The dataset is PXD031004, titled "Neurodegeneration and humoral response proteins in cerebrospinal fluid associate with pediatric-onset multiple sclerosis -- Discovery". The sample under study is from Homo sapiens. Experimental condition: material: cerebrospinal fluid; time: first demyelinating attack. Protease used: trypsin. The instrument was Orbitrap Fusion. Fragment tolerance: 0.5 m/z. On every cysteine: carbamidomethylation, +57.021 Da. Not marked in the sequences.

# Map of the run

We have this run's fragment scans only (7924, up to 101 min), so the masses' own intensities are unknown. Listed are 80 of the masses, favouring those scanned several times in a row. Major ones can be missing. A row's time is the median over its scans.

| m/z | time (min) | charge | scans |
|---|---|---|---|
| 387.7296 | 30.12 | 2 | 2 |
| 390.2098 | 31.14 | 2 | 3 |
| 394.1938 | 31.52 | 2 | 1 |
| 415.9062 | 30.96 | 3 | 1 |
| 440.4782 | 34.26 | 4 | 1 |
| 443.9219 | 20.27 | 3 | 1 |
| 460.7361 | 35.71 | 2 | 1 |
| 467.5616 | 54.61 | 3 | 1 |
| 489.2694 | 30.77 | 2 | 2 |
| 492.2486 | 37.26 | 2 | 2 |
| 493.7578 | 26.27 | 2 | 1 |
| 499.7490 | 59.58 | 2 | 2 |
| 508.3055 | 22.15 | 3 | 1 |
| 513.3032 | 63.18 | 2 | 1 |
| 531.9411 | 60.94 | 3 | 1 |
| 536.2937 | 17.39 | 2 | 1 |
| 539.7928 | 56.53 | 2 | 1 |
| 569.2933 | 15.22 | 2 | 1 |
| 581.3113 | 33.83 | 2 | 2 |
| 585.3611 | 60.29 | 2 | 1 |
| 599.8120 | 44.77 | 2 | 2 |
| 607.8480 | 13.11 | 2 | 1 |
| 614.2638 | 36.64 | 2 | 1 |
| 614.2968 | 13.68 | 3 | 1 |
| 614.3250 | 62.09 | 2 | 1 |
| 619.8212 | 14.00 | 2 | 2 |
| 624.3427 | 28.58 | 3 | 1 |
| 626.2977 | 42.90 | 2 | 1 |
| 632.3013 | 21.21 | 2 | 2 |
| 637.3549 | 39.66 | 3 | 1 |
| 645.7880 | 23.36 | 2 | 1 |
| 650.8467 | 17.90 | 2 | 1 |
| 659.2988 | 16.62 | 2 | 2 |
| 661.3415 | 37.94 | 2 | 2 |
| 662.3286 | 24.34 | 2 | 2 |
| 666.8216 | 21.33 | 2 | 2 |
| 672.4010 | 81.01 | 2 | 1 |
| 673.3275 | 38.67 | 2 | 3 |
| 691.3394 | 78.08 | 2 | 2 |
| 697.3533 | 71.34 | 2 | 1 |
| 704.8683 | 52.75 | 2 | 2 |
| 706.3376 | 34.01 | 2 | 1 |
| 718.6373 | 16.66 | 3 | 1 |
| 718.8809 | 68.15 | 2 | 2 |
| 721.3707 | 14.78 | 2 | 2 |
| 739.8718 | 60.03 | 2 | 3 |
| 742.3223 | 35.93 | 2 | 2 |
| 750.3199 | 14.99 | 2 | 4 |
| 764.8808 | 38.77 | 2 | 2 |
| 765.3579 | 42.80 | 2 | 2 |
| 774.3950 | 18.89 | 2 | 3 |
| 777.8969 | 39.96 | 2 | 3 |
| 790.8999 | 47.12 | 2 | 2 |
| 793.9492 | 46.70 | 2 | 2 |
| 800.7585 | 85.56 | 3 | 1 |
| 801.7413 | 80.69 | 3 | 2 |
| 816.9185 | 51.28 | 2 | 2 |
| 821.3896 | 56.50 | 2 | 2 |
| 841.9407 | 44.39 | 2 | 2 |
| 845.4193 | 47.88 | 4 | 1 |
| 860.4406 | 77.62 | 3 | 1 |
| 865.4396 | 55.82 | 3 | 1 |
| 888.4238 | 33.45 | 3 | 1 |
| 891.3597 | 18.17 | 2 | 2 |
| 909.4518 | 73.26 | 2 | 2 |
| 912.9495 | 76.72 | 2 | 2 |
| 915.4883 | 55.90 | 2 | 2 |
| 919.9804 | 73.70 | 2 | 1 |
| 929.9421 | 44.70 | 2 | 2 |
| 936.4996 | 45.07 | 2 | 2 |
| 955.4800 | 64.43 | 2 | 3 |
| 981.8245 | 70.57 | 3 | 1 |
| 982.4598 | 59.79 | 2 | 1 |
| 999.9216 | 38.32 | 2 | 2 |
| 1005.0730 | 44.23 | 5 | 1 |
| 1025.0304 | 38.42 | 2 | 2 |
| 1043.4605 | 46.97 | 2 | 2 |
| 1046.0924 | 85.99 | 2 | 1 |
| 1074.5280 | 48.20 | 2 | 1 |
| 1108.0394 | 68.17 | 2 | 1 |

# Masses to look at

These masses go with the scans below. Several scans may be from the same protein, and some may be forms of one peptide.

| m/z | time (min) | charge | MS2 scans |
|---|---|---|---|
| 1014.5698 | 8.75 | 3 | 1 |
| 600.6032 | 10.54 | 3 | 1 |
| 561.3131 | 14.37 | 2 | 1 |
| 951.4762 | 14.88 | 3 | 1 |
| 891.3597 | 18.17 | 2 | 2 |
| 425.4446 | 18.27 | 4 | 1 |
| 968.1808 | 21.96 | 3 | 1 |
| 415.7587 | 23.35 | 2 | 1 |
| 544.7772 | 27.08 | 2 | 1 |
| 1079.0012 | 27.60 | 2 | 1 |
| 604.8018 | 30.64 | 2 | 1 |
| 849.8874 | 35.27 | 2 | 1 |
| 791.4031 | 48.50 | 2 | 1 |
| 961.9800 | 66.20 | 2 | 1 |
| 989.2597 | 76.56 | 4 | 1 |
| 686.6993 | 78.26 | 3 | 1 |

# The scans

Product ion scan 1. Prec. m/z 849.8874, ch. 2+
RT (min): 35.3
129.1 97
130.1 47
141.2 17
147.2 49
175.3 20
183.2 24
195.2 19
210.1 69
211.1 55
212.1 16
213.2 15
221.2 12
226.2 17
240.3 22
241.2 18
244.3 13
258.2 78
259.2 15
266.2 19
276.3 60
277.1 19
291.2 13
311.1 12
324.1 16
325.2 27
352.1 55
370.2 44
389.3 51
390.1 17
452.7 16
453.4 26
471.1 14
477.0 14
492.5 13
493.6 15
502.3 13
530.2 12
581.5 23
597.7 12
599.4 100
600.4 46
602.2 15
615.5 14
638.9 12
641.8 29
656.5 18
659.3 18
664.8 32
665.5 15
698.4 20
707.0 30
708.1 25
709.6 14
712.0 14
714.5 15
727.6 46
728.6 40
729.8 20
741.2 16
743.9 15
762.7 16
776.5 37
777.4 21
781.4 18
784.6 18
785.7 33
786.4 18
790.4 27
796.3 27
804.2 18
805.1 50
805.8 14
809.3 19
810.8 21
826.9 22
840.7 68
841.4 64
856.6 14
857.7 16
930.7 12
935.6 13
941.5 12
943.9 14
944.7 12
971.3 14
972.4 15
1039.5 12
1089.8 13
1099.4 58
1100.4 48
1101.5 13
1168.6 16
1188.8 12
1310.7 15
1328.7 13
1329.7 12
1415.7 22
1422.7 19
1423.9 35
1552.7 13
Peaks accounted for: y1+ 175.3 | y2+ 276.3 | y4+ 599.4 | y5+ 727.6 | y11+ 1310.7 | y13++ 785.7 | b3+ 389.3 | b12+ 1423.9 | y4-H2O+ 581.5 | b6-NH3+ 714.5 | b3+ iso1 390.1 | y4+ iso1 600.4
Proposed sequence: EMQDVQGALQCYTR
Estimated probability: 35%
Lower-ranked matches: something else - 65%
From: UDP-N-acetylglucosamine--peptide N-acetylglucosaminyltransferase 110 kDa subunit (OGT, O15294), if the peptide is right

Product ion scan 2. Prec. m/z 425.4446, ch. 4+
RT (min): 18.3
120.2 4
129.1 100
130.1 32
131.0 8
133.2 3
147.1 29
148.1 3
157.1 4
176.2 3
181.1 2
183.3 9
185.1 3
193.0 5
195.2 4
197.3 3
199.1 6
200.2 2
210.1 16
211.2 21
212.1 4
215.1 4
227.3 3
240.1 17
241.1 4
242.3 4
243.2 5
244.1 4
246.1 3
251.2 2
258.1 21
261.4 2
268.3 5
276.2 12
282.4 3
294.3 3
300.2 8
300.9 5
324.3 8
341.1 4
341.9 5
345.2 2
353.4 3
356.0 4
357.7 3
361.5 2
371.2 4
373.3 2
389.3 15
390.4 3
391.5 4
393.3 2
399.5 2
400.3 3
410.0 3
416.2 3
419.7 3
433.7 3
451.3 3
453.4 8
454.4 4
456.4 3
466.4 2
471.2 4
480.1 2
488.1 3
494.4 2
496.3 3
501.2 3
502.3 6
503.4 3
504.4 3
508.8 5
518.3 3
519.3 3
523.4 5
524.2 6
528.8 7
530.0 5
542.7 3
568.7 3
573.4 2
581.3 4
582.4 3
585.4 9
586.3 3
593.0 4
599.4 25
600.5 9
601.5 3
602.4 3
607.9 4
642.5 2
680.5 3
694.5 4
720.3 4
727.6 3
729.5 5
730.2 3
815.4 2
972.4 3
Peaks accounted for: y2+ 276.2 | y4+ 599.4 | b3+ 389.3 | y2-H2O+ 258.1 | b5-H2O+ 585.4 | b3+ iso1 390.4 | y4+ iso1 600.5
Proposed sequence: EMQDVQGALQCYTR
Estimated probability: 95%
From: UDP-N-acetylglucosamine--peptide N-acetylglucosaminyltransferase 110 kDa subunit (OGT, O15294)

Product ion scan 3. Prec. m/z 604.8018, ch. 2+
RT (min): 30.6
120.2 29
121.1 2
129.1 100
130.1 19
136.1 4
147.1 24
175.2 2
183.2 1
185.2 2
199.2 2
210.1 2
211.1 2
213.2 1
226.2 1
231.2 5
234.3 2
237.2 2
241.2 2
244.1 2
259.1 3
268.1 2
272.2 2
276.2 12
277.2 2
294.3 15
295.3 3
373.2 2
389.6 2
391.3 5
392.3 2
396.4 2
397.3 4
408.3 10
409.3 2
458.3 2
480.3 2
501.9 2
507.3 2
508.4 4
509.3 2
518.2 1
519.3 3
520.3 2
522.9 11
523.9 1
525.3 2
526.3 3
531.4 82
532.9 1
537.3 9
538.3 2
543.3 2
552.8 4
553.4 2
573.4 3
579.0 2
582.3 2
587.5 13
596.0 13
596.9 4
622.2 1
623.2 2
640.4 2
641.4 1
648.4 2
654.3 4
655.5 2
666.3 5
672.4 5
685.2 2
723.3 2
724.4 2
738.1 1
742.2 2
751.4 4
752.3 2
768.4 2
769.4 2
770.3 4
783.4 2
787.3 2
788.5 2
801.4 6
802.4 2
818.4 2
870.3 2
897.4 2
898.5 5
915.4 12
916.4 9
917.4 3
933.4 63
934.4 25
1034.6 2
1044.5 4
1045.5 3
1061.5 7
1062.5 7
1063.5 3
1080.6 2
Peaks accounted for: -
Proposed sequence: unknown

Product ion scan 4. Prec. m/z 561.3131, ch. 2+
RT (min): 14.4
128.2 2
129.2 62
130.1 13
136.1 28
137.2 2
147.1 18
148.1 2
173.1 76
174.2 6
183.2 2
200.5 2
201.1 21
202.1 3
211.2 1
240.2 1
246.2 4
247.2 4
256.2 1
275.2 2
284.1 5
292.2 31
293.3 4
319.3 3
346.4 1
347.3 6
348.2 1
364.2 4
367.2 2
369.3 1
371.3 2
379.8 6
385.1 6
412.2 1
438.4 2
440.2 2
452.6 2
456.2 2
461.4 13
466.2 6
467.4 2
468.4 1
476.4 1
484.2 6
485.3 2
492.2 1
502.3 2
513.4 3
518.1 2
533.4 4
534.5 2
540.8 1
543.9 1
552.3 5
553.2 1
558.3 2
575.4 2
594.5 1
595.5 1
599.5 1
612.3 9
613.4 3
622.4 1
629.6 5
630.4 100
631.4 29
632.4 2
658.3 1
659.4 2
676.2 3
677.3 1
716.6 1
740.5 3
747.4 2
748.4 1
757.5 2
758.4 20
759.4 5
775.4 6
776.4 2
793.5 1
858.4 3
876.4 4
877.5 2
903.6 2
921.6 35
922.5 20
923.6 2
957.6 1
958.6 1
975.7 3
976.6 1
Peaks accounted for: y1+ 147.1 | y2+ 246.2 | y3+ 347.3 | y5+ 533.4 | y6+ 630.4 | y8+ 921.6 | y8++ 461.4 | b2+ 201.1 | b3+ 364.2 | b7+ 775.4 | b8+ 876.4 | y1-H2O+ 129.2 | y6-H2O+ 612.3 | y7-H2O+ 740.5 | b2-H2O+ 183.2 | b8-H2O+ 858.4 | a2+ 173.1 | y7+ or b7-NH3+ 758.4 | p-H2O++ 552.3 | Imm-Y 136.1 | y5+ iso1 534.5 | y6+ iso1 631.4 | b7+ iso1 776.4 | b8+ iso1 877.5 | y8+ iso1 922.5
Proposed sequence: SIYKPGQ[+0.9840]TVK
Estimated probability: 99%
From: Alpha-2-macroglobulin (A2M, P01023)

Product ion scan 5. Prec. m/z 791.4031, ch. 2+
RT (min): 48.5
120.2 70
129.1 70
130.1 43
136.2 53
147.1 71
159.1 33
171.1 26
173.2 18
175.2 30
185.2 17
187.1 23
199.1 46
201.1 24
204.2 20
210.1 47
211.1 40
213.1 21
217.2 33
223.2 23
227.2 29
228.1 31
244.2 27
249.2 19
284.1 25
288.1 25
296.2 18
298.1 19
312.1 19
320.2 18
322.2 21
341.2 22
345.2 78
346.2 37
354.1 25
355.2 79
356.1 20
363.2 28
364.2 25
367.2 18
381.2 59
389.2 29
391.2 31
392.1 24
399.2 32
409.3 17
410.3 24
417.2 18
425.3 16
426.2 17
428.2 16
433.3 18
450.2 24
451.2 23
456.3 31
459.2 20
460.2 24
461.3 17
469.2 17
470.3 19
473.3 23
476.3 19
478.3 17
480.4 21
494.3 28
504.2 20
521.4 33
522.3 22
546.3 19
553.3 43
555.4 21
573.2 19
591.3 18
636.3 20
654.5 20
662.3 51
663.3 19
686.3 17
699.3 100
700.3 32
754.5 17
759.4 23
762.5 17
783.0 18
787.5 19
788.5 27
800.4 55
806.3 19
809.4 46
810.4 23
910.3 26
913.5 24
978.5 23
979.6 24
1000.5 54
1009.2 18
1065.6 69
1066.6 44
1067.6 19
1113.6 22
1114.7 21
Peaks accounted for: -
Proposed sequence: no peptide assigned

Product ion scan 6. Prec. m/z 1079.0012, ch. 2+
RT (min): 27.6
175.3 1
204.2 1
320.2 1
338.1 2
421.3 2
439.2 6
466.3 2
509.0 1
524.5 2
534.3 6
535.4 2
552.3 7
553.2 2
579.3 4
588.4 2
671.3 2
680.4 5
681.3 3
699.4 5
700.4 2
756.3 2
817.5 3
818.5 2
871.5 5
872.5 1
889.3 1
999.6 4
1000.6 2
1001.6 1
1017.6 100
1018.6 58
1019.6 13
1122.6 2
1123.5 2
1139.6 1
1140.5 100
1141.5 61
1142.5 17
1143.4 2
Peaks accounted for: y9+ 1140.5 | b9+ 1017.6 | b9-H2O+ 999.6 | b9+ iso1 1018.6 | y9+ iso1 1141.5
Proposed sequence: KDAQQTTLMNMEIADYER
Estimated probability: 60%
Lower-ranked matches: something else - 40%
From: GRIP and coiled-coil domain-containing protein 2 (GCC2, Q8IWJ2), if the peptide is right

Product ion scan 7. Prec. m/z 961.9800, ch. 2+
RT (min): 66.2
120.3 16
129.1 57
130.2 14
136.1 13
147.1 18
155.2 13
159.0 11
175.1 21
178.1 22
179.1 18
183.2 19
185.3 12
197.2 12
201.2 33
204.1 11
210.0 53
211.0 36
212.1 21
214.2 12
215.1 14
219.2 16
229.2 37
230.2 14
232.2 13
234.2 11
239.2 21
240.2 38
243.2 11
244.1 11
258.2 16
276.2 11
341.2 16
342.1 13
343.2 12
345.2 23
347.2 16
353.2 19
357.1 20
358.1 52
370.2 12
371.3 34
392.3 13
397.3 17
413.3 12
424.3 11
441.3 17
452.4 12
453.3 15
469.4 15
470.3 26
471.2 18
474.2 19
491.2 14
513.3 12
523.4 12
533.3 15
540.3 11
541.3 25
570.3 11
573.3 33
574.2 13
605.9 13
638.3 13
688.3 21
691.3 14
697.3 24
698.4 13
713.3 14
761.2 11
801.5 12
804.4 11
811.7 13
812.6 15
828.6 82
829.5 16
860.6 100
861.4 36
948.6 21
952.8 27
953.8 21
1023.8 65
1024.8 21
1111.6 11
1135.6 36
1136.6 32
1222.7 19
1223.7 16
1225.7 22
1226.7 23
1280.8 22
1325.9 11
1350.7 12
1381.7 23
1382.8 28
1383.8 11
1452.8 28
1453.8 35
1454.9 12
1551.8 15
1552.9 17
Peaks accounted for: y1+ 147.1 | y2+ 204.1 | y4+ 358.1 | y10+ 1023.8 | y11+ 1136.6 | y15+ 1552.9 | b2+ 258.2 | b3+ 371.3 | b16++ 860.6 | y1-H2O+ 129.1 | y3-H2O+ 243.2 | y3-NH3+ 244.1 | y4-NH3+ 341.2 | y6-NH3+ 513.3 | b2-H2O+ 240.2 | b3-H2O+ 353.2 | a5+ 573.3 | Imm-F 120.3 | y10+ iso1 1024.8
Proposed sequence: QEITEGELKAFM[+15.9949]TAPGGK
Estimated probability: 90%
From: Ras-responsive element-binding protein 1 (RREB1, Q92766)

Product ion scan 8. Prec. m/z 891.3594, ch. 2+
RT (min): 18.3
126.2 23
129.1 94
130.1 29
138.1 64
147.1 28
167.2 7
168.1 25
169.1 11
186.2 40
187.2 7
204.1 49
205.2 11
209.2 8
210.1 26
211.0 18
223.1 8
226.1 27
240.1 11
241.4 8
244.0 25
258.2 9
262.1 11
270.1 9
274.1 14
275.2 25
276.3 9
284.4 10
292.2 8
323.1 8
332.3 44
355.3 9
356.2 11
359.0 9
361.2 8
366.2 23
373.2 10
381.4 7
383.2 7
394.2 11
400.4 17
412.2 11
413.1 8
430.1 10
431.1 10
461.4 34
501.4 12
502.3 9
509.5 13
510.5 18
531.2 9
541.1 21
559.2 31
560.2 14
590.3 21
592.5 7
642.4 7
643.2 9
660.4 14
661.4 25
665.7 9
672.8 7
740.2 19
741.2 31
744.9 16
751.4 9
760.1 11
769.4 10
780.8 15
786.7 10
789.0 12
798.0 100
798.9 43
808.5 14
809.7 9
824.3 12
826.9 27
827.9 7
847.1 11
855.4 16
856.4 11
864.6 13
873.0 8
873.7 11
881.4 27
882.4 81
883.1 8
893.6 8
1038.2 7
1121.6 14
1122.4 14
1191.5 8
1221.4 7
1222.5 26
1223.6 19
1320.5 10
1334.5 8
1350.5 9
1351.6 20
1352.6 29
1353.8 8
Peaks accounted for: y1+ 147.1 | y3+ 332.3 | y4+ 461.4 | y6+ 661.4 | b8+ 855.4 | b11-NH3+ 1191.5 | a3+ 394.2 | a7+ 740.2 | b2-NH3+ or y2-NH3+ 258.2 | b2+ or y2+ 275.2 | p-H2O++ 882.4 | b8+ iso1 856.4
Proposed sequence: CNM[+15.9949]SSDGSEHSLEGQK
Estimated probability: 98%
From: Receptor-type tyrosine-protein phosphatase zeta (PTPRZ1, P23471)

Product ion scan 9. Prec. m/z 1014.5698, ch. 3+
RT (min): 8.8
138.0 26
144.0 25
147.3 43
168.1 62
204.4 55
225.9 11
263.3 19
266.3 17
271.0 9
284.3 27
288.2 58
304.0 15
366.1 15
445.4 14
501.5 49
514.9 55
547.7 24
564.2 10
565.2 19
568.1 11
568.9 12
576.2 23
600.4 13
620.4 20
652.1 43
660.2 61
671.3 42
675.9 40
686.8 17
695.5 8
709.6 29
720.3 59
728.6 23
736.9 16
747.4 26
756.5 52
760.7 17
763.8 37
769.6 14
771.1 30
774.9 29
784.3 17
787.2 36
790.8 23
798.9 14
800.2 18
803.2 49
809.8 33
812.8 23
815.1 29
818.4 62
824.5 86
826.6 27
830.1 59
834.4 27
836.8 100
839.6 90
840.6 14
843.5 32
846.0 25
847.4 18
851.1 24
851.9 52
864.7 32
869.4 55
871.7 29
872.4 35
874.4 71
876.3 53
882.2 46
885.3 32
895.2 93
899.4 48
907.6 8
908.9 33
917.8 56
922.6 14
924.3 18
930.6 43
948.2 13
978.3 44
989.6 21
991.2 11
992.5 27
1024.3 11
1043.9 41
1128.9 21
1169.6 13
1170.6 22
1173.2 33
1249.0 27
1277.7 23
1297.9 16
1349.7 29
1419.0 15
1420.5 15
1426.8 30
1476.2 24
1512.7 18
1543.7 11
Peaks accounted for: y1+ 147.3 | y2+ 204.4 | y15++ 851.1 | b14++ 818.4 | b15++ 874.4 | b16++ 948.2 | b19++ 1128.9 | y11-NH3+ 1277.7 | b4-H2O+ 576.2 | y5+ or y15+++ 568.1
Proposed sequence: FWLFHILLLSAPPVLFVVYSMHRAGK
Estimated probability: 90%
From: Gap junction delta-3 protein (GJD3, Q8N144)

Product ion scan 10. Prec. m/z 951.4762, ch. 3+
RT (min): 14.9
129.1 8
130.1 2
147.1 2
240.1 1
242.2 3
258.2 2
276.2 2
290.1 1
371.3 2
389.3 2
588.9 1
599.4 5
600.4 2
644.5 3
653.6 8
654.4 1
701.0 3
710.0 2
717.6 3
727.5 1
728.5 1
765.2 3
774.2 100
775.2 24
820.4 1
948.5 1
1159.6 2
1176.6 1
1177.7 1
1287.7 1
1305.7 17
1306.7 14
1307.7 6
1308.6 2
Peaks accounted for: y1+ 147.1 | y2+ 276.2 | y10+ 1305.7 | y11++ 717.6 | y12++ 774.2 | b3+ 371.3 | y1-H2O+ 129.1
Proposed sequence: EKLTLM[+15.9949]FEIQGLKEQCENLQQEK
Estimated probability: 90%
From: GRIP and coiled-coil domain-containing protein 2 (GCC2, Q8IWJ2)

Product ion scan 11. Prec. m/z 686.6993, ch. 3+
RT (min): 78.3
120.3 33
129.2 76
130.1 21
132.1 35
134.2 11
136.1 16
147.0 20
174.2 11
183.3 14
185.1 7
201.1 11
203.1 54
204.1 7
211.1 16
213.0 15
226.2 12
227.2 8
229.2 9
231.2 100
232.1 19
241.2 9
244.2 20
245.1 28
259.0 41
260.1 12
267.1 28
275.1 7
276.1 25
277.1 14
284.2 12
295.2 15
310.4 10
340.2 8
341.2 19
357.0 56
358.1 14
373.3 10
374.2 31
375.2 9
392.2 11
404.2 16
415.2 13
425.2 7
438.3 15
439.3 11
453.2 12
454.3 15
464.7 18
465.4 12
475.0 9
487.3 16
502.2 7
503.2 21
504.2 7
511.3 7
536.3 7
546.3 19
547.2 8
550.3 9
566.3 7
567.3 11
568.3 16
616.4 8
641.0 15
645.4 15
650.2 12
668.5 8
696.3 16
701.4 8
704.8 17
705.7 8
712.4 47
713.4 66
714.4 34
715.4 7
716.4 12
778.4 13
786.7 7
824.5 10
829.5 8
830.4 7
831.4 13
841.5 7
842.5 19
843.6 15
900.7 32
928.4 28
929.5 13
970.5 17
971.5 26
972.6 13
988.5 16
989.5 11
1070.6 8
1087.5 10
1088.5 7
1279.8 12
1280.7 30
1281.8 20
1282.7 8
Peaks accounted for: y1+ 147.0 | y2+ 276.1 | y3++ 174.2 | y4+ 503.2 | y5+ 616.4 | y10+ 1087.5 | y14++ 786.7 | b2+ 245.1 | b3+ 374.2 | b4+ 487.3 | b8+ 971.5 | b14++ 778.4 | y1-H2O+ 129.2 | b5-H2O+ 568.3 | b3+ iso1 375.2 | y4+ iso1 504.2 | b8+ iso1 972.6 | y10+ iso1 1088.5
Proposed sequence: EDELVRTQASLEAIRAEK
Estimated probability: 99%
From: Harmonin-binding protein USHBP1 (USHBP1, Q8N6Y0)

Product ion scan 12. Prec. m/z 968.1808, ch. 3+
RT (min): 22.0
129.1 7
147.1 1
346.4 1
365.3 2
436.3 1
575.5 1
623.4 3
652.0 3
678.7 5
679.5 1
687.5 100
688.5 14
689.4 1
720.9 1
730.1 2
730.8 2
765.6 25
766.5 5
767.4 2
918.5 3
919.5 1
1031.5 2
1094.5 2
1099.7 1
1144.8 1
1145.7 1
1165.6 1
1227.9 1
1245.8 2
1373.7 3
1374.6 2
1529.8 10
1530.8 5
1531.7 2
Peaks accounted for: y10+ 1245.8 | y10++ 623.4 | y11+ 1373.7 | y11++ 687.5 | b13+ 1529.8 | b13++ 765.6 | y1-H2O+ 129.1 | y11+ iso1 1374.6 | b13+ iso1 1530.8
Proposed sequence: KNACVSLVFSFLYKVVQVFSEYFK
Estimated probability: 90%
From: AP-1 complex subunit mu-1 (AP1M1, Q9BXS5)

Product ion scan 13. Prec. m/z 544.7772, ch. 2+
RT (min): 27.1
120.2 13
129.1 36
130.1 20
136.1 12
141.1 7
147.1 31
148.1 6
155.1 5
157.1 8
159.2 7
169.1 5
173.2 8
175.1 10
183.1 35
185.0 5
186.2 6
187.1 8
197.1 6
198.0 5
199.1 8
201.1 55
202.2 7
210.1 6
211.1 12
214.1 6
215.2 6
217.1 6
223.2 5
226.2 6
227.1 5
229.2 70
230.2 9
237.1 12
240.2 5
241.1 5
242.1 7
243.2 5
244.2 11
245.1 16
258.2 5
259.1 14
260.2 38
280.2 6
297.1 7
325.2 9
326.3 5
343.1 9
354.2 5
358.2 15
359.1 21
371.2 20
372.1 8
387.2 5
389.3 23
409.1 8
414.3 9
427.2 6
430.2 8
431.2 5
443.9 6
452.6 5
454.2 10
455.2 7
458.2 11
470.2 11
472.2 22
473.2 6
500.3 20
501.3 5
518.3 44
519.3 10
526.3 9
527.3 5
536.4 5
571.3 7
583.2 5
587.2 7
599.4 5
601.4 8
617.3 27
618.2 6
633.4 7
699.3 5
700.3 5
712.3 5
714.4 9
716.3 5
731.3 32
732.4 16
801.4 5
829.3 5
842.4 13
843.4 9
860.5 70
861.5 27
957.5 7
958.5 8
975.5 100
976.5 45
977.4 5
Peaks accounted for: y1+ 147.1 | y2+ 260.2 | y3+ 389.3 | y4+ 518.3 | y5+ 617.3 | y6+ 731.3 | y7+ 860.5 | y8+ 975.5 | b2+ 229.2 | b3+ 358.2 | b4+ 472.2 | b5+ 571.3 | b7+ 829.3 | y1-H2O+ 129.1 | y3-H2O+ 371.2 | y4-H2O+ 500.3 | y5-H2O+ 599.4 | y6-NH3+ 714.4 | y8-H2O+ 957.5 | y8-NH3+ 958.5 | b2-H2O+ 211.1 | b4-H2O+ 454.2 | a2+ 201.1 | a7+ 801.4 | b4+ iso1 473.2 | y4+ iso1 519.3 | y5+ iso1 618.2 | y6+ iso1 732.4 | y7+ iso1 861.5 | y8+ iso1 976.5
Proposed sequence: IDQ[+0.9840]NVEELK
Estimated probability: 95%
From: Apolipoprotein A-IV (APOA4, P06727)

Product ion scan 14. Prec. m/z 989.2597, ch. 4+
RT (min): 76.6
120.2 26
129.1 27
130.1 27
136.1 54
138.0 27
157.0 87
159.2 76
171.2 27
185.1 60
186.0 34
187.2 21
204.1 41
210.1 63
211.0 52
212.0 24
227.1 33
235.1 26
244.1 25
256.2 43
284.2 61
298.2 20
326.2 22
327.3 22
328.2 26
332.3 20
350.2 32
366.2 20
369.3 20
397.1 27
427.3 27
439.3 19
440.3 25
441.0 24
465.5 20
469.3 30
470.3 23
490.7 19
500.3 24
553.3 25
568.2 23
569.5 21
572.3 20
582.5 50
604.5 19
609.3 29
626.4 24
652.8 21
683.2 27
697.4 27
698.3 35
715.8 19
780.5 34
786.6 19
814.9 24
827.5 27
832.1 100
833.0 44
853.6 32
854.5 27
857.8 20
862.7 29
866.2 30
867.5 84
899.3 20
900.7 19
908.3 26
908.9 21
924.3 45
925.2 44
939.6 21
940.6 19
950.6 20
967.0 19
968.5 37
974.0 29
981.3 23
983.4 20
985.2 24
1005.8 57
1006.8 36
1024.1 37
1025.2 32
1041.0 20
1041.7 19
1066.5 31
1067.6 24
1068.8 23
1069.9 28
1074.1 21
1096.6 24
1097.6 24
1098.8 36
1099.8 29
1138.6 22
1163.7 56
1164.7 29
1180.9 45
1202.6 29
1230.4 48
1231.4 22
Peaks accounted for: y2+ 204.1 | y20++ 1096.6 | y22++ 1180.9 | y28+++ 968.5 | b2+ 185.1 | b4+ 369.3 | b21++ 1041.7 | a2+ 157.0 | Imm-F 120.2 | Imm-Y 136.1
Proposed sequence: SPPSTPPPPPPPPGPPPAPYRPCAHLAFPPEPAPVNAGK
Estimated probability: 70%
Lower-ranked matches: something else - 30%
From: Unconventional myosin-XVI (MYO16, Q9Y6X6), if the peptide is right

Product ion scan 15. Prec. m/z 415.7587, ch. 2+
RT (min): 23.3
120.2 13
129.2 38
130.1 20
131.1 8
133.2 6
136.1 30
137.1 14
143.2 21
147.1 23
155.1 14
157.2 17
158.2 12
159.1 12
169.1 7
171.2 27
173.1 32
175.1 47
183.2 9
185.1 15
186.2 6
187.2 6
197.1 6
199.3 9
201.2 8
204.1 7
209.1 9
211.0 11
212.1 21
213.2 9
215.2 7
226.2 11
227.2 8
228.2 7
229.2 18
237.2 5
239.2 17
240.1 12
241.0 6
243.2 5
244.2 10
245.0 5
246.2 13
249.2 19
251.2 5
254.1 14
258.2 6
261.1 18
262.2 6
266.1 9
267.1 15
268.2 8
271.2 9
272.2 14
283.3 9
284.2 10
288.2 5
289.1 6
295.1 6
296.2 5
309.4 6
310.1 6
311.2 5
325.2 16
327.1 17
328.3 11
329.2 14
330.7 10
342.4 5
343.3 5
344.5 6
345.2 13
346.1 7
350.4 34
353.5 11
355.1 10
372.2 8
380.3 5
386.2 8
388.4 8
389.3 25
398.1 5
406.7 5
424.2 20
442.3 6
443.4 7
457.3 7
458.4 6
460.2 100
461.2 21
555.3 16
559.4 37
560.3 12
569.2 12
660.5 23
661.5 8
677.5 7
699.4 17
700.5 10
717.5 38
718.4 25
Peaks accounted for: y1+ 175.1 | y3+ 389.3 | y4+ 460.2 | y6+ 660.5 | y7+ 717.5 | b2+ 171.2 | b3+ 284.2 | b6+ 555.3 | y1-H2O+ 157.2 | y2-H2O+ 258.2 | y4-NH3+ 443.4 | y7-H2O++ 350.4 | b3-H2O+ 266.1 | a2+ 143.2 | y4+ iso1 461.2 | y6+ iso1 661.5
Proposed sequence: IGLSALTR
Estimated probability: 99%
From: Olfactory receptor 51D1 (OR51D1, Q8NGF3)

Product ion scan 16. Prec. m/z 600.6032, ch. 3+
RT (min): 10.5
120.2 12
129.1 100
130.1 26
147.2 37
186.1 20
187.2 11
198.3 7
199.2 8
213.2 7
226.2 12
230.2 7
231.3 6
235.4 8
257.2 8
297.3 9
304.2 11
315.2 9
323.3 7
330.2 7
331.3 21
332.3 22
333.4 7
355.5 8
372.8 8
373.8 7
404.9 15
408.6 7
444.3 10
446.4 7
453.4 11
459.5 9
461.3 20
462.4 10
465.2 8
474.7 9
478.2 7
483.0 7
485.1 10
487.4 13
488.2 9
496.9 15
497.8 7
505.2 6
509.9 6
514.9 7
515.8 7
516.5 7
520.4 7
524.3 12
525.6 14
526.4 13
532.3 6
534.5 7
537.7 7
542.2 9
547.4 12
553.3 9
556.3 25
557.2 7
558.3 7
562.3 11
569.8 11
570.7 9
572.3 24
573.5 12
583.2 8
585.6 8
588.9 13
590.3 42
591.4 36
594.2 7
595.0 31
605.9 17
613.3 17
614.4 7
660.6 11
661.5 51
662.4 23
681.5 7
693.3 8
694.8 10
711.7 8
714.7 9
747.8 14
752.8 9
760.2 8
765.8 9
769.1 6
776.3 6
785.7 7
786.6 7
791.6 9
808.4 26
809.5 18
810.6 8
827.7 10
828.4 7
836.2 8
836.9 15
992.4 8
Peaks accounted for: y1+ 147.2 | y7+ 808.4 | y7++ 404.9 | y10++ 605.9 | y14++ 836.2 | b3+ 330.2 | b4+ 461.3 | b5+ 590.3 | b8+ 992.4 | b8++ 496.9 | y1-H2O+ 129.1 | y11-H2O++ 661.5 | b5-H2O+ 572.3 | y8++ or y12-H2O+++ 485.1 | p-H2O+++ 595.0
Proposed sequence: ELSMENQCSLDMKSK
Estimated probability: 90%
From: Roquin-1 (RC3H1, Q5TC82)

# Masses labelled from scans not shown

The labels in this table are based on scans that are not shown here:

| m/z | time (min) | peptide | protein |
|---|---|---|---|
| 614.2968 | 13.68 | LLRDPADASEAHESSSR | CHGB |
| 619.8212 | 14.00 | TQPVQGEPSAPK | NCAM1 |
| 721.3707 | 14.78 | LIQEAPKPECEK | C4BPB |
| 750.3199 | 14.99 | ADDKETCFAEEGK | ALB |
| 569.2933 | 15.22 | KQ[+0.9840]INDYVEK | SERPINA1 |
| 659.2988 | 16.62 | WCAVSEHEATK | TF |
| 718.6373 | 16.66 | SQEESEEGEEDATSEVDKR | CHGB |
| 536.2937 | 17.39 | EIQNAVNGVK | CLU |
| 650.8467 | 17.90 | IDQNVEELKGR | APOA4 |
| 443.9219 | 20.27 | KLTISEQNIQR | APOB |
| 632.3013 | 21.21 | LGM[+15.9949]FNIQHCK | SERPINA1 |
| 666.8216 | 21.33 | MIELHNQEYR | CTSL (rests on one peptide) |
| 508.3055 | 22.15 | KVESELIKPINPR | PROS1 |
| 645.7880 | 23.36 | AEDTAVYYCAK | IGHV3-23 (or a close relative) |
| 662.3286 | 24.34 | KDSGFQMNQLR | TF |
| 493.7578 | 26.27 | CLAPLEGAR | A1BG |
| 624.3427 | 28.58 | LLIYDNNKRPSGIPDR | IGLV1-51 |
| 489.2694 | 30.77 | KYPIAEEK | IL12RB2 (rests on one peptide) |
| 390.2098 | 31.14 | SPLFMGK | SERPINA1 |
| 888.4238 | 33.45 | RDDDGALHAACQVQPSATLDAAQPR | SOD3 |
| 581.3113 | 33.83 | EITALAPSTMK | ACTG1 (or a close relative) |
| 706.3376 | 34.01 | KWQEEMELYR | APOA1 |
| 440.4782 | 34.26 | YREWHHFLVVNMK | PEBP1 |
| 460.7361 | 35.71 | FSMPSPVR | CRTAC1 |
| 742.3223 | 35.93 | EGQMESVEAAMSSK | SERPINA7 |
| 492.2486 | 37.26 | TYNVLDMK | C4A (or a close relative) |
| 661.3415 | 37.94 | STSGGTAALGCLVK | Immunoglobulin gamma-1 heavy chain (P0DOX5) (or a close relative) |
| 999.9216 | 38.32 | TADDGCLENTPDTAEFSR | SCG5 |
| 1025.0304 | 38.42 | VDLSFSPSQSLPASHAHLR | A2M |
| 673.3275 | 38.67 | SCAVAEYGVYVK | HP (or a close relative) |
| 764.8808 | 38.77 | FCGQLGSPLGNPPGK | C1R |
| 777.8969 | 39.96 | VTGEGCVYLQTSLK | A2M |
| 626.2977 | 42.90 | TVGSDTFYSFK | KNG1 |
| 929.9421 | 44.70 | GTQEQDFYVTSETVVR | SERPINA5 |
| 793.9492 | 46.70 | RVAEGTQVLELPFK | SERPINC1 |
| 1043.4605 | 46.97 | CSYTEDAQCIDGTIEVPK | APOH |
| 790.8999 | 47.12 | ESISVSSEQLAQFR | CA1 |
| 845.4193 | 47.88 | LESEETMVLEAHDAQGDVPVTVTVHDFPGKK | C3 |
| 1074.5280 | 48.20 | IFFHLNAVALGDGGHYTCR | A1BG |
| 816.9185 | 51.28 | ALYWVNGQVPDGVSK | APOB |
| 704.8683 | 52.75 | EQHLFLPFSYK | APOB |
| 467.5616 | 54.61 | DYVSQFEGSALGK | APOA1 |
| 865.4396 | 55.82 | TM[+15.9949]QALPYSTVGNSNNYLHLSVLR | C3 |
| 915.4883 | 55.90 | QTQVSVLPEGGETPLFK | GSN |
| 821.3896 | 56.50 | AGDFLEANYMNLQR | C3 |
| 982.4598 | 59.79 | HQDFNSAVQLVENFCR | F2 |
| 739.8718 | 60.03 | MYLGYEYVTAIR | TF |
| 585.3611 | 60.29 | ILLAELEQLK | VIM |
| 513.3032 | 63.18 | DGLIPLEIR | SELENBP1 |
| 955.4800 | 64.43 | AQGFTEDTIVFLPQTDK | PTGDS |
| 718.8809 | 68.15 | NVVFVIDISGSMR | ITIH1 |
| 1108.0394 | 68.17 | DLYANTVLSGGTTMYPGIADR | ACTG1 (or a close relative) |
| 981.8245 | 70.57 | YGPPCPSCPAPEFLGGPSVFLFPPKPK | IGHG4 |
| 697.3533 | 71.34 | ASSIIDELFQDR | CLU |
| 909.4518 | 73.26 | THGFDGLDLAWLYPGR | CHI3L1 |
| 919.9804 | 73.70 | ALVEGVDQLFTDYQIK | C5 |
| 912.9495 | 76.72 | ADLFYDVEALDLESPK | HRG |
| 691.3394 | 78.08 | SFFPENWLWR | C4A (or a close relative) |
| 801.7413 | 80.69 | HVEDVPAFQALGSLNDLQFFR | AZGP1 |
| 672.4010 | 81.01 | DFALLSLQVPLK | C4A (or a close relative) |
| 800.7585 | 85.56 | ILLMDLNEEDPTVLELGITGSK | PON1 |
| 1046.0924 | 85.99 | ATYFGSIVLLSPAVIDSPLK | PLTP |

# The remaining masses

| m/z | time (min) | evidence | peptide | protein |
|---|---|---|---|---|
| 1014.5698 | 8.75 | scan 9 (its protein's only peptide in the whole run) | FWLFHILLLSAPPVLFVVYSMHRAGK | GJD3 (rests on one peptide) |
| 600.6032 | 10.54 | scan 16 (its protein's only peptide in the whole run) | ELSMENQCSLDMKSK | RC3H1 (rests on one peptide) |
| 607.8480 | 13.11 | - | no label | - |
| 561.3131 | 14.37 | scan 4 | SIYKPGQ[+0.9840]TVK | A2M |
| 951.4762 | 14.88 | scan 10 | EKLTLM[+15.9949]FEIQGLKEQCENLQQEK | GCC2 |
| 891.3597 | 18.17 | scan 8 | CNM[+15.9949]SSDGSEHSLEGQK | PTPRZ1 |
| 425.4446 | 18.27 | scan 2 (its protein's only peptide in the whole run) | EMQDVQGALQCYTR | OGT (rests on one peptide) |
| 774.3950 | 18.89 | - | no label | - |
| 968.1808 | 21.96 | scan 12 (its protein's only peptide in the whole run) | KNACVSLVFSFLYKVVQVFSEYFK | AP1M1 (rests on one peptide) |
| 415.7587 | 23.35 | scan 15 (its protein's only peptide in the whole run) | IGLSALTR | OR51D1 (rests on one peptide) |
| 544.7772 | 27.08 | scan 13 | IDQ[+0.9840]NVEELK | APOA4 |
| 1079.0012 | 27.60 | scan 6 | KDAQQTTLMNMEIADYER (uncertain) | GCC2, if the peptide is right |
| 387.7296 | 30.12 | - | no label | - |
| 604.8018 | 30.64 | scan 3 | no label | - |
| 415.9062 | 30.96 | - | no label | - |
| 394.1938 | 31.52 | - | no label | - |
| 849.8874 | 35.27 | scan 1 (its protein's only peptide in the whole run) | EMQDVQGALQCYTR (only a guess) | OGT, if the peptide is right (rests on one peptide) |
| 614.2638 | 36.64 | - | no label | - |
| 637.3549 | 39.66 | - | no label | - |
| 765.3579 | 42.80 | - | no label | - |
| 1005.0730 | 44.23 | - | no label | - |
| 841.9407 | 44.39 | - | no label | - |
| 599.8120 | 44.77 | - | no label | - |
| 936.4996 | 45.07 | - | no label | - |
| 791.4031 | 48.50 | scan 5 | no label | - |
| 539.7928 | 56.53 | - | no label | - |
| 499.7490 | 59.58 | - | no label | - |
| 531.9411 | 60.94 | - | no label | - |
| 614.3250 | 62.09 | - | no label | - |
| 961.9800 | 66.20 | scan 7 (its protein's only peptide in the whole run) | QEITEGELKAFM[+15.9949]TAPGGK | RREB1 (rests on one peptide) |
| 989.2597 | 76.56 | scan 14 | SPPSTPPPPPPPPGPPPAPYRPCAHLAFPPEPAPVNAGK (uncertain) | MYO16, if the peptide is right |
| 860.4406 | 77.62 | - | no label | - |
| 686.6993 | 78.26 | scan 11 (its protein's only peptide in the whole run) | EDELVRTQASLEAIRAEK | USHBP1 (rests on one peptide) |